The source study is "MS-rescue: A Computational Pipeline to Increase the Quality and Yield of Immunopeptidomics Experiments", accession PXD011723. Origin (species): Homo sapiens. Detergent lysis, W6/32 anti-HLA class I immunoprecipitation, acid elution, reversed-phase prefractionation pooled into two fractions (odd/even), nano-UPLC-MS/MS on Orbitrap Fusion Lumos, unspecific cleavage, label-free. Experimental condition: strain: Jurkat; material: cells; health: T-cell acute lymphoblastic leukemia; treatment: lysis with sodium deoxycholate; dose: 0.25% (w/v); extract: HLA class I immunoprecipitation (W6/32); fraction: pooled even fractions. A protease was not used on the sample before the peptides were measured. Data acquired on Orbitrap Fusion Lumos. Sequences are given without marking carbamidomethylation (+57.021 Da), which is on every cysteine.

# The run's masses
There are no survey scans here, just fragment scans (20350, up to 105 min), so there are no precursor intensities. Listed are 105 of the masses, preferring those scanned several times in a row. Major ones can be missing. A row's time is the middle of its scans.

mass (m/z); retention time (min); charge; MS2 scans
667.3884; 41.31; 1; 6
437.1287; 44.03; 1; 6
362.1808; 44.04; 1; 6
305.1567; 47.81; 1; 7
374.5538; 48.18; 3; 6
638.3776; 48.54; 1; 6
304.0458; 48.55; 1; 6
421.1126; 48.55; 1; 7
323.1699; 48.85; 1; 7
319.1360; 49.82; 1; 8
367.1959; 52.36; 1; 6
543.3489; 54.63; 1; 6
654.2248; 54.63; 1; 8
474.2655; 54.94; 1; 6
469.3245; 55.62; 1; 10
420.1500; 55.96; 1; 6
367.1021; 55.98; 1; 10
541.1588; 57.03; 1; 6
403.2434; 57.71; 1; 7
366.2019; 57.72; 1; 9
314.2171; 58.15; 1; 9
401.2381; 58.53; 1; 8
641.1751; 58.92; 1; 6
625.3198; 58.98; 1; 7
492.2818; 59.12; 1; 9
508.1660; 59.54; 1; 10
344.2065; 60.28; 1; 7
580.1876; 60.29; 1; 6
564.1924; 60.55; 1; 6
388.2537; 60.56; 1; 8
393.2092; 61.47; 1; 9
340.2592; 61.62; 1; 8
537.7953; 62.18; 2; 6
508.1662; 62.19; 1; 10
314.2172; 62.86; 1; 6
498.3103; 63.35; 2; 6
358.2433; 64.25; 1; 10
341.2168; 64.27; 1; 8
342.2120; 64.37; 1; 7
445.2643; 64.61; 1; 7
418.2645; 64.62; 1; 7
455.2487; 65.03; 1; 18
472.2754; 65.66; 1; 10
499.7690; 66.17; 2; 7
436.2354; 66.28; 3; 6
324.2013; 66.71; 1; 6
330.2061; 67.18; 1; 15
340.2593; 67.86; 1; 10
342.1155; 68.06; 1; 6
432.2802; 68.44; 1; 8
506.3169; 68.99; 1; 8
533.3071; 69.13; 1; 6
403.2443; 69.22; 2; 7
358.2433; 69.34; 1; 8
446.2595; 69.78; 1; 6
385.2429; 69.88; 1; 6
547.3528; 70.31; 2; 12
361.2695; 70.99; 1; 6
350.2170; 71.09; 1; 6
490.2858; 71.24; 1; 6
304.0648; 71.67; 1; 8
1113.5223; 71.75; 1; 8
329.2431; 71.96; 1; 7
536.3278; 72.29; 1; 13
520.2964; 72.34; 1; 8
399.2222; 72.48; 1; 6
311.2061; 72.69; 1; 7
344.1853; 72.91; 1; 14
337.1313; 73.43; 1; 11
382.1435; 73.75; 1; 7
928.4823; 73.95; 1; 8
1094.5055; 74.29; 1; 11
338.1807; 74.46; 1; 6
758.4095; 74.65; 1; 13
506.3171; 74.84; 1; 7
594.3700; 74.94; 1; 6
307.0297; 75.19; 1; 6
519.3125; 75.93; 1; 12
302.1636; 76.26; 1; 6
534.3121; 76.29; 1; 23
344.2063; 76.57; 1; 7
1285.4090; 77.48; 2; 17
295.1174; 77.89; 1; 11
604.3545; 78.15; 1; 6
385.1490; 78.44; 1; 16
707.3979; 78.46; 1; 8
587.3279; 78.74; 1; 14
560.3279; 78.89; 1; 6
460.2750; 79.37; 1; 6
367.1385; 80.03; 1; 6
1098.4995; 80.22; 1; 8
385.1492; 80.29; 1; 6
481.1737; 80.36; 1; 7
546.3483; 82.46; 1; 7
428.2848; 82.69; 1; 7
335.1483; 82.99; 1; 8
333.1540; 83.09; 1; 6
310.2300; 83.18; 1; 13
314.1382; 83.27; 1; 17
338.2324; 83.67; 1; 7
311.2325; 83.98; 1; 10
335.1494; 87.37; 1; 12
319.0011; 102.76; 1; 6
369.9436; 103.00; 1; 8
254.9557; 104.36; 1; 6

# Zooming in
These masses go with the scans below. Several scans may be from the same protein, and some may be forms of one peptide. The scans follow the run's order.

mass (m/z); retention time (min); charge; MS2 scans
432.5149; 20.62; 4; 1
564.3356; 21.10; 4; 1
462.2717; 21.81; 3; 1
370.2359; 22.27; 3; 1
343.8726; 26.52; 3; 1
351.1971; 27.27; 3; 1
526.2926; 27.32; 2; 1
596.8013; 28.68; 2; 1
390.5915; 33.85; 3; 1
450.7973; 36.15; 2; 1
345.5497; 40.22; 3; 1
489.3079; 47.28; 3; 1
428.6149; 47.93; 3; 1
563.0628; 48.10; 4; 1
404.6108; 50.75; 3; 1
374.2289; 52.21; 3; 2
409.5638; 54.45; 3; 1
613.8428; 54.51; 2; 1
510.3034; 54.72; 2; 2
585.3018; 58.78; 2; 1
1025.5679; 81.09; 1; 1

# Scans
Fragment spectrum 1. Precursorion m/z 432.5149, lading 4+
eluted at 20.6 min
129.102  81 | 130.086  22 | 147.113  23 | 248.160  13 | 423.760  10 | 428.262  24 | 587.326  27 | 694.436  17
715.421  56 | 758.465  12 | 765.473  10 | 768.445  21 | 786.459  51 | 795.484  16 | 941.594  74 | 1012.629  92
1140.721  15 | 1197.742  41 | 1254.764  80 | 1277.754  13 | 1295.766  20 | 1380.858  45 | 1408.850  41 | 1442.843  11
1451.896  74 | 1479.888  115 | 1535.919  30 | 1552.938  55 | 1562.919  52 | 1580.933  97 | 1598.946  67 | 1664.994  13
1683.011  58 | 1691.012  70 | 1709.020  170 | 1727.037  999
Sequence: RKSTGGKAPRKQLATK (0.99)
Source protein: Histone H3.1 (H3C1, P68431) (or a close relative)
Fragment annotation: 129.102 -> y1-H2O | 130.086 -> y1-NH3 | 147.113 -> y1 | 248.160 -> y2 | 428.262 -> prec-NH3++++ | 587.326 -> b6 | 694.436 -> int. PRKQLA | 715.421 -> b7 | 758.465 -> a8 | 768.445 -> b8-H2O | 786.459 -> b8 | 941.594 -> y8 | 1012.629 -> y9 | 1140.721 -> y10 | 1197.742 -> y11 | 1254.764 -> y12 | 1277.754 -> b12-H2O | 1295.766 -> b12 | 1380.858 -> a13 | 1408.850 -> b13 | 1442.843 -> y14 | 1451.896 -> a14 | 1479.888 -> b14 | 1552.938 -> y15-H2O | 1562.919 -> b15-H2O | 1580.933 -> b15 | 1727.037 -> prec

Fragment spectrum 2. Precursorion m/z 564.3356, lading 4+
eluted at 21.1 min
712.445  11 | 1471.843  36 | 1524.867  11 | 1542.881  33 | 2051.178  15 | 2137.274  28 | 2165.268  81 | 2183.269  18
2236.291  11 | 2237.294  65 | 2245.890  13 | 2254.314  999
Sequence: ARTKQTARKSTGGKAPRKQLA (0.60)
Source protein: Histone H3.1 (H3C1, P68431) (or a close relative), if the peptide is right
Fragment annotation: 712.445 -> y6 | 1471.843 -> b14 | 1524.867 -> b15-H2O | 1542.881 -> b15 | 2137.274 -> a20 | 2165.268 -> b20 | 2183.269 -> y20 | 2254.314 -> prec

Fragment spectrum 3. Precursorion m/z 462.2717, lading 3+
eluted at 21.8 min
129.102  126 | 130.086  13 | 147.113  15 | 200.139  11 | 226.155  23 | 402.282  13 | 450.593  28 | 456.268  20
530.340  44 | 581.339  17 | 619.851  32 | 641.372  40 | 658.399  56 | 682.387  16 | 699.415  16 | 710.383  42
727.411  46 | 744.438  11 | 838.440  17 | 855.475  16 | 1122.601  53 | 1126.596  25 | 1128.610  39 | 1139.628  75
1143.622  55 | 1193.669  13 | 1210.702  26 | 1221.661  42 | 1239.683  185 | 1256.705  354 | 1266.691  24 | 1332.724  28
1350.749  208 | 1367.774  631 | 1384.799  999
Sequence: KLREAEQQRVK (0.98)
Source protein: mRNA export factor GLE1 (GLE1, Q53GS7)
Fragment annotation: 129.102 -> y1-H2O | 130.086 -> y1-NH3 | 147.113 -> y1 | 402.282 -> y3 | 456.268 -> prec-H2O+++ | 530.340 -> y4 | 581.339 -> b5-NH3 | 619.851 -> b10++ | 641.372 -> y5-NH3 | 658.399 -> y5 | 699.415 -> a6 | 710.383 -> b6-NH3 | 727.411 -> b6 | 838.440 -> b7-NH3 | 855.475 -> b7 | 1122.601 -> b9-NH3 | 1126.596 -> y9-NH3 | 1139.628 -> b9 | 1143.622 -> y9 | 1221.661 -> b10-NH3 | 1239.683 -> y10-NH3 | 1256.705 -> y10 | 1384.799 -> prec

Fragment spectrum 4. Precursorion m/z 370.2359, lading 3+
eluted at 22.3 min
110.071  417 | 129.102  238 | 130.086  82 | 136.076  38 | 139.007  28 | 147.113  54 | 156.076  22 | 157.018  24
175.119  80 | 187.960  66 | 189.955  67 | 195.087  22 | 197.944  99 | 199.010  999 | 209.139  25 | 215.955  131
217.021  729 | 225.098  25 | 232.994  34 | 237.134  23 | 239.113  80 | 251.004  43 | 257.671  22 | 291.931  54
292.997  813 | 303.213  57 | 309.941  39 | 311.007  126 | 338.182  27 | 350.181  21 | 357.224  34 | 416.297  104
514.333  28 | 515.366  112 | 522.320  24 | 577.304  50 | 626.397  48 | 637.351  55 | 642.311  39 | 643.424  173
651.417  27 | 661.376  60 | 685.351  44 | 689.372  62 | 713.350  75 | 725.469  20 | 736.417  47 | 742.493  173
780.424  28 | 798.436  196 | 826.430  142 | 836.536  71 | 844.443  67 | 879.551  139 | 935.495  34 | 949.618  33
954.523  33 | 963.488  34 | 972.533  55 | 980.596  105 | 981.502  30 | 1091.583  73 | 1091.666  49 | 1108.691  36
Sequence: KTHVQVIKR (0.99)
Source protein: Histone deacetylase 7 (HDAC7, Q8WUI4)
Fragment annotation: 110.071 -> Imm-H | 175.119 -> y1 | 303.213 -> y2 | 338.182 -> int. THV | 350.181 -> b3-NH3 | 416.297 -> y3 | 515.366 -> y4 | 577.304 -> b5-NH3 | 626.397 -> y5-NH3 | 643.424 -> y5 | 725.469 -> y6-NH3 | 742.493 -> y6 | 879.551 -> y7 | 980.596 -> y8 | 1108.691 -> prec

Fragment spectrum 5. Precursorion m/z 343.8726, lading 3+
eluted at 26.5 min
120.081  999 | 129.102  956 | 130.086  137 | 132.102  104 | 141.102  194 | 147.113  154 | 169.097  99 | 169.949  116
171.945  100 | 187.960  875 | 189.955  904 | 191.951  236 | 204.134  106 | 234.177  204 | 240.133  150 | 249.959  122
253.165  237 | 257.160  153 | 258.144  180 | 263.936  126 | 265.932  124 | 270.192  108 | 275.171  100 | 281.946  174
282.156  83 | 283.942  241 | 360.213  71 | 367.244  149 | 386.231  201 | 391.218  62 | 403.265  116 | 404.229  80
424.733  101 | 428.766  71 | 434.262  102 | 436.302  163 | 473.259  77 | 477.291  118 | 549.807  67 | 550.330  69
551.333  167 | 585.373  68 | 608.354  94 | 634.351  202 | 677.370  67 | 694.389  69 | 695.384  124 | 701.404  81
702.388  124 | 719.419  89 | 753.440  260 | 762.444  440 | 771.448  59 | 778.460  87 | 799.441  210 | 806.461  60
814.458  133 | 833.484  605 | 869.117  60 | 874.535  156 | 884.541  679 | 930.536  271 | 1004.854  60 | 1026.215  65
Sequence: VPAKARSTSL (0.90); KQKQEIAGK (0.05)
Source protein: Phospholipid-transporting ATPase IK (ATP8B3, O60423)
Fragment annotation (best match): 132.102 -> y1 | 634.351 -> y6 | 762.444 -> y7 | 833.484 -> y8 | 930.536 -> y9

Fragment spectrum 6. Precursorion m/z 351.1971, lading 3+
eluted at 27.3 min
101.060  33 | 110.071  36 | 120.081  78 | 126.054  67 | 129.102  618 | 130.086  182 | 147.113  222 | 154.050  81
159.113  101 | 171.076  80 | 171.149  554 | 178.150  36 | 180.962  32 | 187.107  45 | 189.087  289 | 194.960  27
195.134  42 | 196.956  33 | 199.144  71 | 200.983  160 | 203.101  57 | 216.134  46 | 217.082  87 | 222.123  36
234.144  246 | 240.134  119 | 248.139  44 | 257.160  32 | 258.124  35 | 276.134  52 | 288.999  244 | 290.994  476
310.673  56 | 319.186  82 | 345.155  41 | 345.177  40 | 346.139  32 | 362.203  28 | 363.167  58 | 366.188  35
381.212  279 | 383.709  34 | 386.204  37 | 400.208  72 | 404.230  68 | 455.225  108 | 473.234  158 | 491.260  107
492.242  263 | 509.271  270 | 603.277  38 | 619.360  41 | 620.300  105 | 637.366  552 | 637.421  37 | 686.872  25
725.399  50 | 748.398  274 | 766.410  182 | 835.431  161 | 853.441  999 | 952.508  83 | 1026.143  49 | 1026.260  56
Sequence: VVSEKQFSK (0.99)
Source protein: Ribosomal protein eL22-like (RPL22L1, Q6P5R6)
Fragment annotation: 120.081 -> Imm-F | 129.102 -> y1-H2O | 130.086 -> y1-NH3 | 147.113 -> y1 | 159.113 -> int. VS-CO | 171.149 -> a2 | 187.107 -> int. VS | 189.087 -> int. SE-CO | 199.144 -> b2 | 216.134 -> y2-H2O | 217.082 -> int. SE | 234.144 -> y2 | 248.139 -> int. QF-CO | 257.160 -> int. KQ | 276.134 -> int. QF | 310.673 -> y5-NH3++ | 319.186 -> y5++ | 345.155 -> int. QFS-H2O | 345.177 -> int. SEK | 363.167 -> int. QFS | 381.212 -> y3 | 383.709 -> y6++ | 386.204 -> int. EKQ | 404.230 -> int. KQF | 473.234 -> int. SEKQ | 491.260 -> y4-H2O | 492.242 -> y4-NH3 | 509.271 -> y4 | 619.360 -> y5-H2O | 637.366 -> y5 | 748.398 -> y6-H2O | 766.410 -> y6 | 835.431 -> y7-H2O | 853.441 -> y7 | 952.508 -> y8

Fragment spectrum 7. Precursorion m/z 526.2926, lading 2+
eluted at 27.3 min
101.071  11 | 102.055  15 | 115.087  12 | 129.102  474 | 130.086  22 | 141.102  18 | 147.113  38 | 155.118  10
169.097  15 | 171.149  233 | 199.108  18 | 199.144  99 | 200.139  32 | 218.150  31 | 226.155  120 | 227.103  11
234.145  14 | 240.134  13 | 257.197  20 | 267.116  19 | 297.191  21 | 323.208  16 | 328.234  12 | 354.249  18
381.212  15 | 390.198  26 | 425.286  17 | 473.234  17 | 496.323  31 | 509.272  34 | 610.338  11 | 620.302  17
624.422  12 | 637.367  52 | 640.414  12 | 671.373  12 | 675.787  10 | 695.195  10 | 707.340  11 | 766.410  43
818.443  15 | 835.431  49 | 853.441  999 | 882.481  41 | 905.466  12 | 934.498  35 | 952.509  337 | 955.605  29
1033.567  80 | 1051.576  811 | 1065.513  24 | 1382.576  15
The same neutral mass as scan 6, in a different charge state and at about the same time. Shared peaks include scan 6's y1, y2, y3, y4, y5, y6, y7 and y8.
Sequence: VVSEKQFSK (0.99)
Source protein: Ribosomal protein eL22-like (RPL22L1, Q6P5R6)
Fragment annotation: 101.071 -> Imm-Q | 102.055 -> Imm-E | 129.102 -> y1-H2O | 130.086 -> y1-NH3 | 147.113 -> y1 | 171.149 -> a2 | 199.144 -> b2 | 234.145 -> y2 | 381.212 -> y3 | 473.234 -> int. SEKQ | 509.272 -> y4 | 637.367 -> y5 | 671.373 -> b6 | 766.410 -> y6 | 818.443 -> b7 | 835.431 -> y7-H2O | 853.441 -> y7 | 905.466 -> b8 | 934.498 -> y8-H2O | 952.509 -> y8 | 1051.576 -> prec

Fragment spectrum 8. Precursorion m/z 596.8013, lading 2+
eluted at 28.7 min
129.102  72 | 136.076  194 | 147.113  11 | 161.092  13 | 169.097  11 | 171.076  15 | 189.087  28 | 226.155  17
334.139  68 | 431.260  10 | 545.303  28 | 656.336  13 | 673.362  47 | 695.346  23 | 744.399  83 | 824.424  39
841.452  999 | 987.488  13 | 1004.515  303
Sequence: STYPAQNGQVK (0.99)
Source protein: Receptor-type tyrosine-protein phosphatase C (PTPRC, P08575)
Fragment annotation: 129.102 -> y1-H2O | 136.076 -> Imm-Y | 147.113 -> y1 | 161.092 -> a2 | 169.097 -> int. PA | 171.076 -> b2-H2O | 189.087 -> b2 | 334.139 -> b3-H2O | 431.260 -> y4 | 545.303 -> y5 | 656.336 -> y6-NH3 | 673.362 -> y6 | 744.399 -> y7 | 824.424 -> y8-NH3 | 841.452 -> y8 | 987.488 -> y9-NH3 | 1004.515 -> y9

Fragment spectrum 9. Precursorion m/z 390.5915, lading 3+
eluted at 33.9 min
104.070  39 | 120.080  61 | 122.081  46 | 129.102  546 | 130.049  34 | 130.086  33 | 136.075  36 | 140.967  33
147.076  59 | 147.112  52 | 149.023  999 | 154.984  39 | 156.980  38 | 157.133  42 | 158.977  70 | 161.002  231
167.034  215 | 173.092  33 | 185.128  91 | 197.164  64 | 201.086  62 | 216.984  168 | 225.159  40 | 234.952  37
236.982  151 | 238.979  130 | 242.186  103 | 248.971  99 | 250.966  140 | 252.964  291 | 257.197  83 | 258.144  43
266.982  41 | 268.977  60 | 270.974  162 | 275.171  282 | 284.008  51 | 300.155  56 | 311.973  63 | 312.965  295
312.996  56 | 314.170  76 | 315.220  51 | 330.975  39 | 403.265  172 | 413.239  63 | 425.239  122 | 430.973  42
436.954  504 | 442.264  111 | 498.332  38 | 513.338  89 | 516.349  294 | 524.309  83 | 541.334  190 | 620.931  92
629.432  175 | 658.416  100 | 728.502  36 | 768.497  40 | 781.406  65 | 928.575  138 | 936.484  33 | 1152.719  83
Sequence: KLAEVILKKQ (0.99)
Source protein: Histone deacetylase 7 (HDAC7, Q8WUI4)
Fragment annotation: 130.049 -> y1-NH3 | 147.076 -> y1 | 225.159 -> b2-NH3 | 242.186 -> b2 | 258.144 -> y2-NH3 | 275.171 -> y2 | 300.155 -> int. AEV | 314.170 -> int. LAE | 315.220 -> y5++ | 403.265 -> y3 | 413.239 -> int. LAEV | 425.239 -> b4-NH3 | 442.264 -> b4 | 513.338 -> a5 | 516.349 -> y4 | 524.309 -> b5-NH3 | 541.334 -> b5 | 629.432 -> y5 | 728.502 -> y6 | 928.575 -> y8

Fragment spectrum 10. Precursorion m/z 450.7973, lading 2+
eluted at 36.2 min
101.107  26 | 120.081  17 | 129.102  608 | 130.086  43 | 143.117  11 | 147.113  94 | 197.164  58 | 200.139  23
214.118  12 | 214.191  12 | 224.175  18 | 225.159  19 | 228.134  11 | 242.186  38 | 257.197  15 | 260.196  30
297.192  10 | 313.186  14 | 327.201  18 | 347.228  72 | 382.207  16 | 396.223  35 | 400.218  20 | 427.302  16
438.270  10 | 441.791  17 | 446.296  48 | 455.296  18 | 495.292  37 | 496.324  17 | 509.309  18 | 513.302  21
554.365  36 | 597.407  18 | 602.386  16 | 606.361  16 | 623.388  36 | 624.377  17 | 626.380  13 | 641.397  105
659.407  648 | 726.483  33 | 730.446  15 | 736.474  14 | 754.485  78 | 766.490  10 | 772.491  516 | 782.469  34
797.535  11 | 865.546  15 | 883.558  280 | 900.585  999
Sequence: KLGGVVSIK (0.99)
Source protein: Transformation/transcription domain-associated protein (TRRAP, Q9Y4A5)
Fragment annotation: 101.107 -> a1 | 129.102 -> y1-H2O | 130.086 -> y1-NH3 | 147.113 -> y1 | 214.118 -> int. GGV | 214.191 -> a2 | 224.175 -> b2-H2O | 225.159 -> b2-NH3 | 228.134 -> int. LGG | 242.186 -> b2 | 260.196 -> y2 | 313.186 -> int. GGVV | 327.201 -> int. LGGV | 347.228 -> y3 | 427.302 -> a5 | 438.270 -> b5-NH3 | 441.791 -> prec-H2O++ | 446.296 -> y4 | 455.296 -> b5 | 554.365 -> b6 | 602.386 -> y6 | 623.388 -> b7-H2O | 641.397 -> b7 | 659.407 -> y7 | 726.483 -> a8 | 736.474 -> b8-H2O | 754.485 -> b8 | 772.491 -> y8 | 900.585 -> prec

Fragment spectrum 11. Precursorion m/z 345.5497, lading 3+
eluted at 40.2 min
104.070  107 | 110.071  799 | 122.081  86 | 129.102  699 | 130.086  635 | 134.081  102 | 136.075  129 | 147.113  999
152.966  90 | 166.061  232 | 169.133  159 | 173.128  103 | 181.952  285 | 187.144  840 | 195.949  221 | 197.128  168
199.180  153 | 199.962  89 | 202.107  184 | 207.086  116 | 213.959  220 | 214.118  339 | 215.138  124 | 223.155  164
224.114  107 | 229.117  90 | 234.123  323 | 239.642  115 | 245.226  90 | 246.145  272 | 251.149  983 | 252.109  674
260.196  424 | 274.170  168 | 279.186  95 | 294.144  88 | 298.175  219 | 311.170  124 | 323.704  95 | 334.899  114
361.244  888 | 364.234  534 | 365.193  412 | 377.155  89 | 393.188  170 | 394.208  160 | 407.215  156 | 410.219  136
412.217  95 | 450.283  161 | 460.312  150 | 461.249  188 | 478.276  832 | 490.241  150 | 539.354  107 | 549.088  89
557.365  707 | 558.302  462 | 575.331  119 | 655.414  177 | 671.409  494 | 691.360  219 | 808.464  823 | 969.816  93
Sequence: ILHNPVTLK (0.99)
Source protein: Probable ATP-dependent RNA helicase DDX56 (DDX56, Q9NY93)
Fragment annotation: 110.071 -> Imm-H | 129.102 -> y1-H2O | 130.086 -> y1-NH3 | 147.113 -> y1 | 169.133 -> int. PV-CO | 187.144 -> int. TL-CO | 197.128 -> int. PV | 199.180 -> a2 | 215.138 -> int. TL | 223.155 -> int. LH-CO | 224.114 -> int. HN-CO | 239.642 -> b4++ | 251.149 -> int. LH | 252.109 -> int. HN | 260.196 -> y2 | 279.186 -> y5++ | 298.175 -> int. PVT | 311.170 -> int. NPV | 361.244 -> y3 | 364.234 -> b3 | 365.193 -> int. LHN | 412.217 -> int. NPVT | 450.283 -> a4 | 460.312 -> y4 | 461.249 -> b4-NH3 | 478.276 -> b4 | 539.354 -> y5-H2O | 557.365 -> y5 | 558.302 -> b5-NH3 | 575.331 -> b5 | 671.409 -> y6 | 808.464 -> y7

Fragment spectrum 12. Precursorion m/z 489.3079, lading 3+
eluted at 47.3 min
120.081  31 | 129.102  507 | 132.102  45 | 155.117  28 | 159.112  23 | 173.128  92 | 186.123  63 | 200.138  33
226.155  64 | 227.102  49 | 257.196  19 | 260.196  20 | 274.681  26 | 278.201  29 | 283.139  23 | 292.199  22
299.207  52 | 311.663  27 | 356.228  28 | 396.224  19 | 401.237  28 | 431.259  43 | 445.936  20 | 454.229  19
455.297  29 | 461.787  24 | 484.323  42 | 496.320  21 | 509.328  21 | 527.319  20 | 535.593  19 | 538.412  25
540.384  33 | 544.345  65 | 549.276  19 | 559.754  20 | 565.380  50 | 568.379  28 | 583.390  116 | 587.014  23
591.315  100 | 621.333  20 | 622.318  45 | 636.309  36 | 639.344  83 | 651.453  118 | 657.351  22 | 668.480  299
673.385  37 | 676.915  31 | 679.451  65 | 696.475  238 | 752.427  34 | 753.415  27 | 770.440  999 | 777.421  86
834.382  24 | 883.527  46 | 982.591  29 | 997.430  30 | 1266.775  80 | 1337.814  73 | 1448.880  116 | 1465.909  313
Sequence: KAVGKVIPELNGKL (0.99)
Source protein: Glyceraldehyde-3-phosphate dehydrogenase (GAPDH, P04406)
Fragment annotation: 132.102 -> y1 | 159.112 -> y3++ | 186.123 -> int. GK | 200.138 -> b2 | 227.102 -> int. PE | 260.196 -> y2 | 292.199 -> b6++ | 299.207 -> b3 | 356.228 -> b4 | 431.259 -> y4 | 454.229 -> int. PELN | 461.787 -> b9++ | 484.323 -> b5 | 509.328 -> b10-H2O++ | 527.319 -> y5-NH3 | 544.345 -> y5 | 565.380 -> b6-H2O | 583.390 -> b6 | 639.344 -> int. PELNGK | 668.480 -> a7 | 673.385 -> y6 | 679.451 -> b7-NH3 | 696.475 -> b7 | 752.427 -> y7-H2O | 753.415 -> y7-NH3 | 770.440 -> y7 | 883.527 -> y8 | 982.591 -> y9 | 1266.775 -> y12 | 1337.814 -> y13 | 1465.909 -> prec

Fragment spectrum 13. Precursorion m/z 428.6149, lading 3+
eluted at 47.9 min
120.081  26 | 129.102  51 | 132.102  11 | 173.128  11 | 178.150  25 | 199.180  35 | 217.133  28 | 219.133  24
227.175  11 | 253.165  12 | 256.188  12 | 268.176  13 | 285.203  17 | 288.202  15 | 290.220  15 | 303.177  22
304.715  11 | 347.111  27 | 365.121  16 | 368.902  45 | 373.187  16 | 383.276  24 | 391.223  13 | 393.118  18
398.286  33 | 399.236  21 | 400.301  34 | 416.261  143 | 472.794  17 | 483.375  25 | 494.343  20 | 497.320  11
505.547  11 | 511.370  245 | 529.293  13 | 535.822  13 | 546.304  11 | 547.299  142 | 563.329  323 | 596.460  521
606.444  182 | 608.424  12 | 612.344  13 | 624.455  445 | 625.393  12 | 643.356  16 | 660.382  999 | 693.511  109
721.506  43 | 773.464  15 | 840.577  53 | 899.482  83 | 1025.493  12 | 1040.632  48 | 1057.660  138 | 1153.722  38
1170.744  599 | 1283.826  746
Sequence: LIRKLPFQRL (0.98)
Source protein: Histone H3.1 (H3C1, P68431) (or a close relative)
Fragment annotation: 120.081 -> Imm-F | 132.102 -> y1 | 199.180 -> a2 | 227.175 -> b2 | 256.188 -> b4++ | 285.203 -> int. RK | 288.202 -> y2 | 373.187 -> int. PFQ | 383.276 -> b3 | 398.286 -> int. IRK | 399.236 -> y3-NH3 | 416.261 -> y3 | 483.375 -> a4 | 494.343 -> b4-NH3 | 511.370 -> b4 | 546.304 -> y4-NH3 | 563.329 -> y4 | 596.460 -> a5 | 606.444 -> b5-H2O | 624.455 -> b5 | 643.356 -> y5-NH3 | 660.382 -> y5 | 693.511 -> a6 | 721.506 -> b6 | 773.464 -> y6 | 1040.632 -> y8-NH3 | 1057.660 -> y8 | 1153.722 -> y9-NH3 | 1170.744 -> y9 | 1283.826 -> prec

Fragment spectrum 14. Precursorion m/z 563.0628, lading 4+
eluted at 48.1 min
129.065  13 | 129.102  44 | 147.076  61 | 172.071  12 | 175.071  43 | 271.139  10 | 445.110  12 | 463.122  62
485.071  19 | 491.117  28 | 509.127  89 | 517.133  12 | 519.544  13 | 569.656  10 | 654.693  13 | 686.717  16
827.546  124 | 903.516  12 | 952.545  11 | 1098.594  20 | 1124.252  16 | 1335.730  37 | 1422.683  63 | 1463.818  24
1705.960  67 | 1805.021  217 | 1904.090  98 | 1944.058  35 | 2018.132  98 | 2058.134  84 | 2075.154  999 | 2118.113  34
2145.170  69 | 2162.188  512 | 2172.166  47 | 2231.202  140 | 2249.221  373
Sequence: SSGNVVNKKTYEDLKRQGLL (0.99)
Source protein: Splicing factor 3A subunit 3 (SF3A3, Q12874)
Fragment annotation: 147.076 -> a2 | 172.071 -> int. GN | 175.071 -> b2 | 271.139 -> int. GNV | 519.544 -> y18++++ | 827.546 -> y7 | 952.545 -> y16++ | 1335.730 -> y11 | 1422.683 -> b13 | 1463.818 -> y12 | 1705.960 -> y14 | 1805.021 -> y15 | 1904.090 -> y16 | 2018.132 -> y17 | 2058.134 -> y18-NH3 | 2075.154 -> y18 | 2118.113 -> b19 | 2145.170 -> y19-NH3 | 2162.188 -> y19 | 2249.221 -> prec

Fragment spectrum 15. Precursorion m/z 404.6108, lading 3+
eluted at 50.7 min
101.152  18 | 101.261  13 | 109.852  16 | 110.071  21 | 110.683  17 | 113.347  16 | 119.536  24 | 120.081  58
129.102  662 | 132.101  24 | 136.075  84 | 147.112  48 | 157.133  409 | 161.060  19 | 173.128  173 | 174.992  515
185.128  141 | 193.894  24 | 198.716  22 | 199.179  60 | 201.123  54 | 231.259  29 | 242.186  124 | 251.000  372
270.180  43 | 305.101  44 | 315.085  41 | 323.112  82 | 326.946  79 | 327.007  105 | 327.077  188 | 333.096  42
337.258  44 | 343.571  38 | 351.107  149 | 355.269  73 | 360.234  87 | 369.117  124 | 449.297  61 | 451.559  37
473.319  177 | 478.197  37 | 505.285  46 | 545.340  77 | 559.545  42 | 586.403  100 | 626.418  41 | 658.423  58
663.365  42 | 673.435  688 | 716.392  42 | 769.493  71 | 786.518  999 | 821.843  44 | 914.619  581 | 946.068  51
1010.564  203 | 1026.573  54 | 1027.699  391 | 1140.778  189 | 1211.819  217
Sequence: ALLKLSLIRGK (0.99)
Source protein: Probable ATP-dependent RNA helicase DDX56 (DDX56, Q9NY93)
Fragment annotation: 129.102 -> y1-H2O | 147.112 -> y1 | 157.133 -> a2 | 173.128 -> int. LS-CO | 185.128 -> b2 | 201.123 -> int. LS | 242.186 -> int. LK | 355.269 -> int. LLK | 360.234 -> y3 | 449.297 -> y8-NH3++ | 473.319 -> y4 | 586.403 -> y5 | 626.418 -> b6 | 673.435 -> y6 | 769.493 -> y7-NH3 | 786.518 -> y7 | 914.619 -> y8 | 1027.699 -> y9 | 1140.778 -> y10 | 1211.819 -> prec

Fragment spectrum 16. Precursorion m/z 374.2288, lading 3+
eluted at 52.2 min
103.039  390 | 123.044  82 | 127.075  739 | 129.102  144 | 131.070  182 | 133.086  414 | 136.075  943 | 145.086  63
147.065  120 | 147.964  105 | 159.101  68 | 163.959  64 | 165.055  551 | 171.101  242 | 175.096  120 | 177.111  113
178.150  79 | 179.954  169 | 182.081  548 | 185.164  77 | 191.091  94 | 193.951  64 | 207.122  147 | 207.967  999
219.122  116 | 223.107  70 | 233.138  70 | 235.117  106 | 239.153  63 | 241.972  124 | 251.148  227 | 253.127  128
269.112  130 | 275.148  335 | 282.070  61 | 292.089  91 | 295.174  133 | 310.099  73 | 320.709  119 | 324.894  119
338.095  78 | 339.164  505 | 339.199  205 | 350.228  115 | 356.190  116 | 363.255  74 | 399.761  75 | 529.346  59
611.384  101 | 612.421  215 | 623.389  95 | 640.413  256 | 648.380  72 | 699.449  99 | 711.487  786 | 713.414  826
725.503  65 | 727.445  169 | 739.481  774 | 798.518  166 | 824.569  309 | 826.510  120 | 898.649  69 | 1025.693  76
Sequence: KIREIVLSY (0.99)
Source protein: CCR4-NOT transcription complex subunit 8 (CNOT8, Q9UFF9)
Fragment annotation: 136.075 -> Imm-Y | 182.081 -> y1 | 269.112 -> y2 | 320.709 -> b5++ | 612.421 -> a5 | 623.389 -> b5-NH3 | 640.413 -> b5 | 711.487 -> a6 | 739.481 -> b6

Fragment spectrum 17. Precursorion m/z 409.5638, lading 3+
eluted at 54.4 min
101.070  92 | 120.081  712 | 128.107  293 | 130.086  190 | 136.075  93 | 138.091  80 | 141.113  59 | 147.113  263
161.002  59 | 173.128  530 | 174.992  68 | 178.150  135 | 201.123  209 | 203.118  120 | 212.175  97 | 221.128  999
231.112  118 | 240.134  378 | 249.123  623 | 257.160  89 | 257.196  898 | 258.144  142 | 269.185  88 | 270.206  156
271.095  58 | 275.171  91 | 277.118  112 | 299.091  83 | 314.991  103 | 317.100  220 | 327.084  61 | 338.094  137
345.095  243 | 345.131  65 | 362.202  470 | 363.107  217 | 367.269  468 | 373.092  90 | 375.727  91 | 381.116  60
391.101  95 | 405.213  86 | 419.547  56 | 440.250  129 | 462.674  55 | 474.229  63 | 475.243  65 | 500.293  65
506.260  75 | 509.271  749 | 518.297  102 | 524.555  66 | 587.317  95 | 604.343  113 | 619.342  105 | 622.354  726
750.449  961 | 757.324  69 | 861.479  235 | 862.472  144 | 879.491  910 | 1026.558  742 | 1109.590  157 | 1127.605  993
Sequence: VTFEKIFSQK (0.99)
Source protein: Beta-adrenergic receptor kinase 1 (GRK2, P25098)
Fragment annotation: 101.070 -> Imm-Q | 120.081 -> Imm-F | 130.086 -> y1-NH3 | 138.091 -> y2++ | 147.113 -> y1 | 173.128 -> a2 | 201.123 -> b2 | 221.128 -> int. TF-CO | 231.112 -> int. TF-H2O | 249.123 -> int. TF | 257.160 -> y2-H2O | 258.144 -> y2-NH3 | 275.171 -> y2 | 277.118 -> int. FE | 362.202 -> y3 | 375.727 -> y6++ | 405.213 -> int. FEK | 440.250 -> y7++ | 506.260 -> int. TFEK | 509.271 -> y4 | 518.297 -> int. FEKI | 587.317 -> b5-H2O | 604.343 -> y5-H2O | 622.354 -> y5 | 750.449 -> y6 | 861.479 -> y7-H2O | 862.472 -> y7-NH3 | 879.491 -> y7 | 1026.558 -> y8 | 1109.590 -> y9-H2O | 1127.605 -> y9

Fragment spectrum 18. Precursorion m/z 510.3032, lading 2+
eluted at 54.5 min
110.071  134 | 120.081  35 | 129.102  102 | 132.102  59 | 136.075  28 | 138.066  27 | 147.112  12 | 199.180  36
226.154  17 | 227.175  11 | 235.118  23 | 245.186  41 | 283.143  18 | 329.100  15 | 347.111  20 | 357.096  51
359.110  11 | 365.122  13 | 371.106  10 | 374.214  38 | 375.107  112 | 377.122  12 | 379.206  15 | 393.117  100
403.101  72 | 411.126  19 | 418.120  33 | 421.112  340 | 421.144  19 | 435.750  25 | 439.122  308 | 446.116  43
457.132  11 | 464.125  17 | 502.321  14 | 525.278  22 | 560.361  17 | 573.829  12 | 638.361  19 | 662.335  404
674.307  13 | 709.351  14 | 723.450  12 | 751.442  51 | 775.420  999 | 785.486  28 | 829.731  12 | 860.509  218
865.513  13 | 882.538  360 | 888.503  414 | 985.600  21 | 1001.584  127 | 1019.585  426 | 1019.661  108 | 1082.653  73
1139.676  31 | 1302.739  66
Sequence: HPRVGDLIL (0.90)
Source protein: mRNA export factor GLE1 (GLE1, Q53GS7)
Fragment annotation: 110.071 -> Imm-H | 132.102 -> y1 | 227.175 -> y2-H2O | 235.118 -> b2 | 245.186 -> y2 | 379.206 -> b7-H2O++ | 435.750 -> b8-H2O++ | 525.278 -> int. PRVGD | 638.361 -> int. PRVGDL | 662.335 -> b6 | 775.420 -> b7 | 785.486 -> y7 | 860.509 -> a8 | 865.513 -> y8-NH3 | 882.538 -> y8 | 888.503 -> b8

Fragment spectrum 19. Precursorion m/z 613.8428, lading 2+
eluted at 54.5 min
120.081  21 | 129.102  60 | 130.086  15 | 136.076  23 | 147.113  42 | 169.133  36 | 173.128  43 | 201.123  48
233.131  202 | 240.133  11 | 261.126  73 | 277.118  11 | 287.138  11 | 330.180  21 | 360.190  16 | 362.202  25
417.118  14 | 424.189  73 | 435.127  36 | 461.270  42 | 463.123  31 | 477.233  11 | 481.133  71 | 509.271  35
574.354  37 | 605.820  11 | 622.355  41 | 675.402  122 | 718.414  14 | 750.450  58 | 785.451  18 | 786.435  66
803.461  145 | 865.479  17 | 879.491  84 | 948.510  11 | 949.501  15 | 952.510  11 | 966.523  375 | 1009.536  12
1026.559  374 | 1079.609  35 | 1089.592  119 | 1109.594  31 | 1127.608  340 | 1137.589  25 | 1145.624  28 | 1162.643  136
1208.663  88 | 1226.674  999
The same neutral mass as scan 17, in a different charge state and at about the same time. Shared peaks include scan 17's y1, y3, y4, y5, y6, y7, y8 and y9.
Sequence: VTFEKIFSQK (0.99)
Source protein: Beta-adrenergic receptor kinase 1 (GRK2, P25098)
Fragment annotation: 120.081 -> Imm-F | 129.102 -> y1-H2O | 130.086 -> y1-NH3 | 147.113 -> y1 | 173.128 -> a2 | 201.123 -> b2 | 330.180 -> b3-H2O | 362.202 -> y3 | 477.233 -> b4 | 509.271 -> y4 | 622.355 -> y5 | 718.414 -> b6 | 750.450 -> y6 | 865.479 -> b7 | 879.491 -> y7 | 952.510 -> b8 | 1009.536 -> y8-NH3 | 1026.559 -> y8 | 1109.594 -> y9-H2O | 1127.608 -> y9 | 1226.674 -> prec
Looks chimeric with: M(ox)LYQTINSLK [z=2] - 261.126 -> b2 | 424.189 -> b3 | 461.270 -> y4 | 574.354 -> y5 | 675.402 -> y6 | 803.461 -> y7 | 966.523 -> y8 | 1079.609 -> y9

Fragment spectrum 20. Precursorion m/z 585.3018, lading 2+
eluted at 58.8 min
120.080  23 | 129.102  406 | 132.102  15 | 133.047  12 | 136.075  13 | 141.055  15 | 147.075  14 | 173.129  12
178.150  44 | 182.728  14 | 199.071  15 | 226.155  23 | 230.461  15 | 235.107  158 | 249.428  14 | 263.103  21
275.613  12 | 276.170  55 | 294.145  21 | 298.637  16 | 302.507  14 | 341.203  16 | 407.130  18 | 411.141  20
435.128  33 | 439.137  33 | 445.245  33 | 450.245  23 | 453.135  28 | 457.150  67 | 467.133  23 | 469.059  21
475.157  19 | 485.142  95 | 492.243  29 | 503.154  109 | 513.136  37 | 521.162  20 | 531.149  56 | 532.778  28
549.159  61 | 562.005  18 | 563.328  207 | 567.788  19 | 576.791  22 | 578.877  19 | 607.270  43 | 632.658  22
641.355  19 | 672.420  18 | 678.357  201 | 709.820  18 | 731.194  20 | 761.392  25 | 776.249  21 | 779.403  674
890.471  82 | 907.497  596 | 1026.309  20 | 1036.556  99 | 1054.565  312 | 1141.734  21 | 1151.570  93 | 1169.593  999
Sequence: DFKTDLRFQ (0.99)
Source protein: Histone H3.1 (H3C1, P68431) (or a close relative)
Fragment annotation: 120.080 -> Imm-F | 147.075 -> y1 | 235.107 -> a2 | 263.103 -> b2 | 276.170 -> int. FK | 294.145 -> y2 | 445.245 -> y7-H2O++ | 450.245 -> y3 | 492.243 -> b4 | 563.328 -> y4 | 576.791 -> prec-NH3++ | 607.270 -> b5 | 678.357 -> y5 | 761.392 -> y6-H2O | 779.403 -> y6 | 890.471 -> y7-NH3 | 907.497 -> y7 | 1036.556 -> y8-H2O | 1054.565 -> y8 | 1169.593 -> prec

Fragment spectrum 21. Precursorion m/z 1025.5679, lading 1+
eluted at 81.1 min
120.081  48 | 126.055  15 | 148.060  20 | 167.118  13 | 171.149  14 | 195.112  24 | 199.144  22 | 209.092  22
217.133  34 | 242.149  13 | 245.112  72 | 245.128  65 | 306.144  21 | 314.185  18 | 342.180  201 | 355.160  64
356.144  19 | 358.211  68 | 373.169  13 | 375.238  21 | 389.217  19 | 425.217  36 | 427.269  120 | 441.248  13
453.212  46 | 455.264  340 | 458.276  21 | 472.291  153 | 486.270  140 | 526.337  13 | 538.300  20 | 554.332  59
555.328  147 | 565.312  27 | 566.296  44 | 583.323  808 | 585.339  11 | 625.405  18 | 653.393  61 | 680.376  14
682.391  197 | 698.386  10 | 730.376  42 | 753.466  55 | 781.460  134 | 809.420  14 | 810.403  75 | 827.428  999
Sequence: VVPPFLQPE (0.99)
Source protein: Beta-casein (CSN2, P02666, Bos taurus), a common contaminant
Fragment annotation: 120.081 -> Imm-F | 148.060 -> y1 | 171.149 -> a2 | 199.144 -> b2 | 245.112 -> y2 | 342.180 -> int. PPF | 355.160 -> y3-H2O | 358.211 -> int. PFL | 373.169 -> y3 | 375.238 -> b4-H2O | 389.217 -> int. FLQ | 441.248 -> int. VPPF | 455.264 -> int. PPFL | 486.270 -> int. PFLQ | 583.323 -> int. PPFLQ | 680.376 -> int. PPFLQP | 730.376 -> y6 | 753.466 -> a7 | 781.460 -> b7 | 809.420 -> y7-H2O | 810.403 -> y7-NH3 | 827.428 -> y7

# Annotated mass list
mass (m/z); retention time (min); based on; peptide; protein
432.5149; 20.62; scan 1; RKSTGGKAPRKQLATK; H3C1 (or a close relative)
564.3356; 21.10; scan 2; ARTKQTARKSTGGKAPRKQLA (uncertain); H3C1 (or a close relative), if the peptide is right
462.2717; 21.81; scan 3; KLREAEQQRVK; GLE1
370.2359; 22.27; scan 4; KTHVQVIKR; HDAC7
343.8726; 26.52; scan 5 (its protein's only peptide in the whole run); VPAKARSTSL; ATP8B3 (rests on one peptide)
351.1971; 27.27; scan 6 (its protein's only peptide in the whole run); VVSEKQFSK; RPL22L1 (rests on one peptide)
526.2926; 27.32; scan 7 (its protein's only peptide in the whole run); VVSEKQFSK; RPL22L1 (rests on one peptide)
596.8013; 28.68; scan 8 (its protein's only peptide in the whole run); STYPAQNGQVK; PTPRC (rests on one peptide)
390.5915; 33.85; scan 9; KLAEVILKKQ; HDAC7
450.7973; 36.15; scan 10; KLGGVVSIK; TRRAP
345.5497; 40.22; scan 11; ILHNPVTLK; DDX56
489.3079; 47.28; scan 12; KAVGKVIPELNGKL; GAPDH
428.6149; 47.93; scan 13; LIRKLPFQRL; H3C1 (or a close relative)
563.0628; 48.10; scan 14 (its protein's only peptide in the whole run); SSGNVVNKKTYEDLKRQGLL; SF3A3 (rests on one peptide)
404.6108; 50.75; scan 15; ALLKLSLIRGK; DDX56
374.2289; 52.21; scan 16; KIREIVLSY; CNOT8
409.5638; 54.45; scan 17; VTFEKIFSQK; GRK2
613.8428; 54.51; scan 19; VTFEKIFSQK; GRK2
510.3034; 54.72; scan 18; HPRVGDLIL; GLE1
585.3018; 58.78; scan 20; DFKTDLRFQ; H3C1 (or a close relative)
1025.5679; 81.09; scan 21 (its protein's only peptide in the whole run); VVPPFLQPE; CSN2 of Bos taurus, a contaminant (rests on one peptide)

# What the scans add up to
- Scans 1, 13 and 20: 3 peptides of Histone H3.1 (H3C1, P68431). These scans cover residues 9-24, 62-71 and 78-86 of its 136 residues. Each could also come from a close relative. Scan 2 may belong here too.
- Scans 3 and 18: 2 peptides of mRNA export factor GLE1 (GLE1, Q53GS7). These scans cover residues 219-229 and 513-521 of its 698 residues.
- Scans 4 and 9: 2 peptides of Histone deacetylase 7 (HDAC7, Q8WUI4). These scans cover residues 88-97 and 382-390 of its 952 residues.
- Scans 11 and 15: 2 peptides of Probable ATP-dependent RNA helicase DDX56 (DDX56, Q9NY93). These scans cover residues 211-219 and 250-260 of its 547 residues.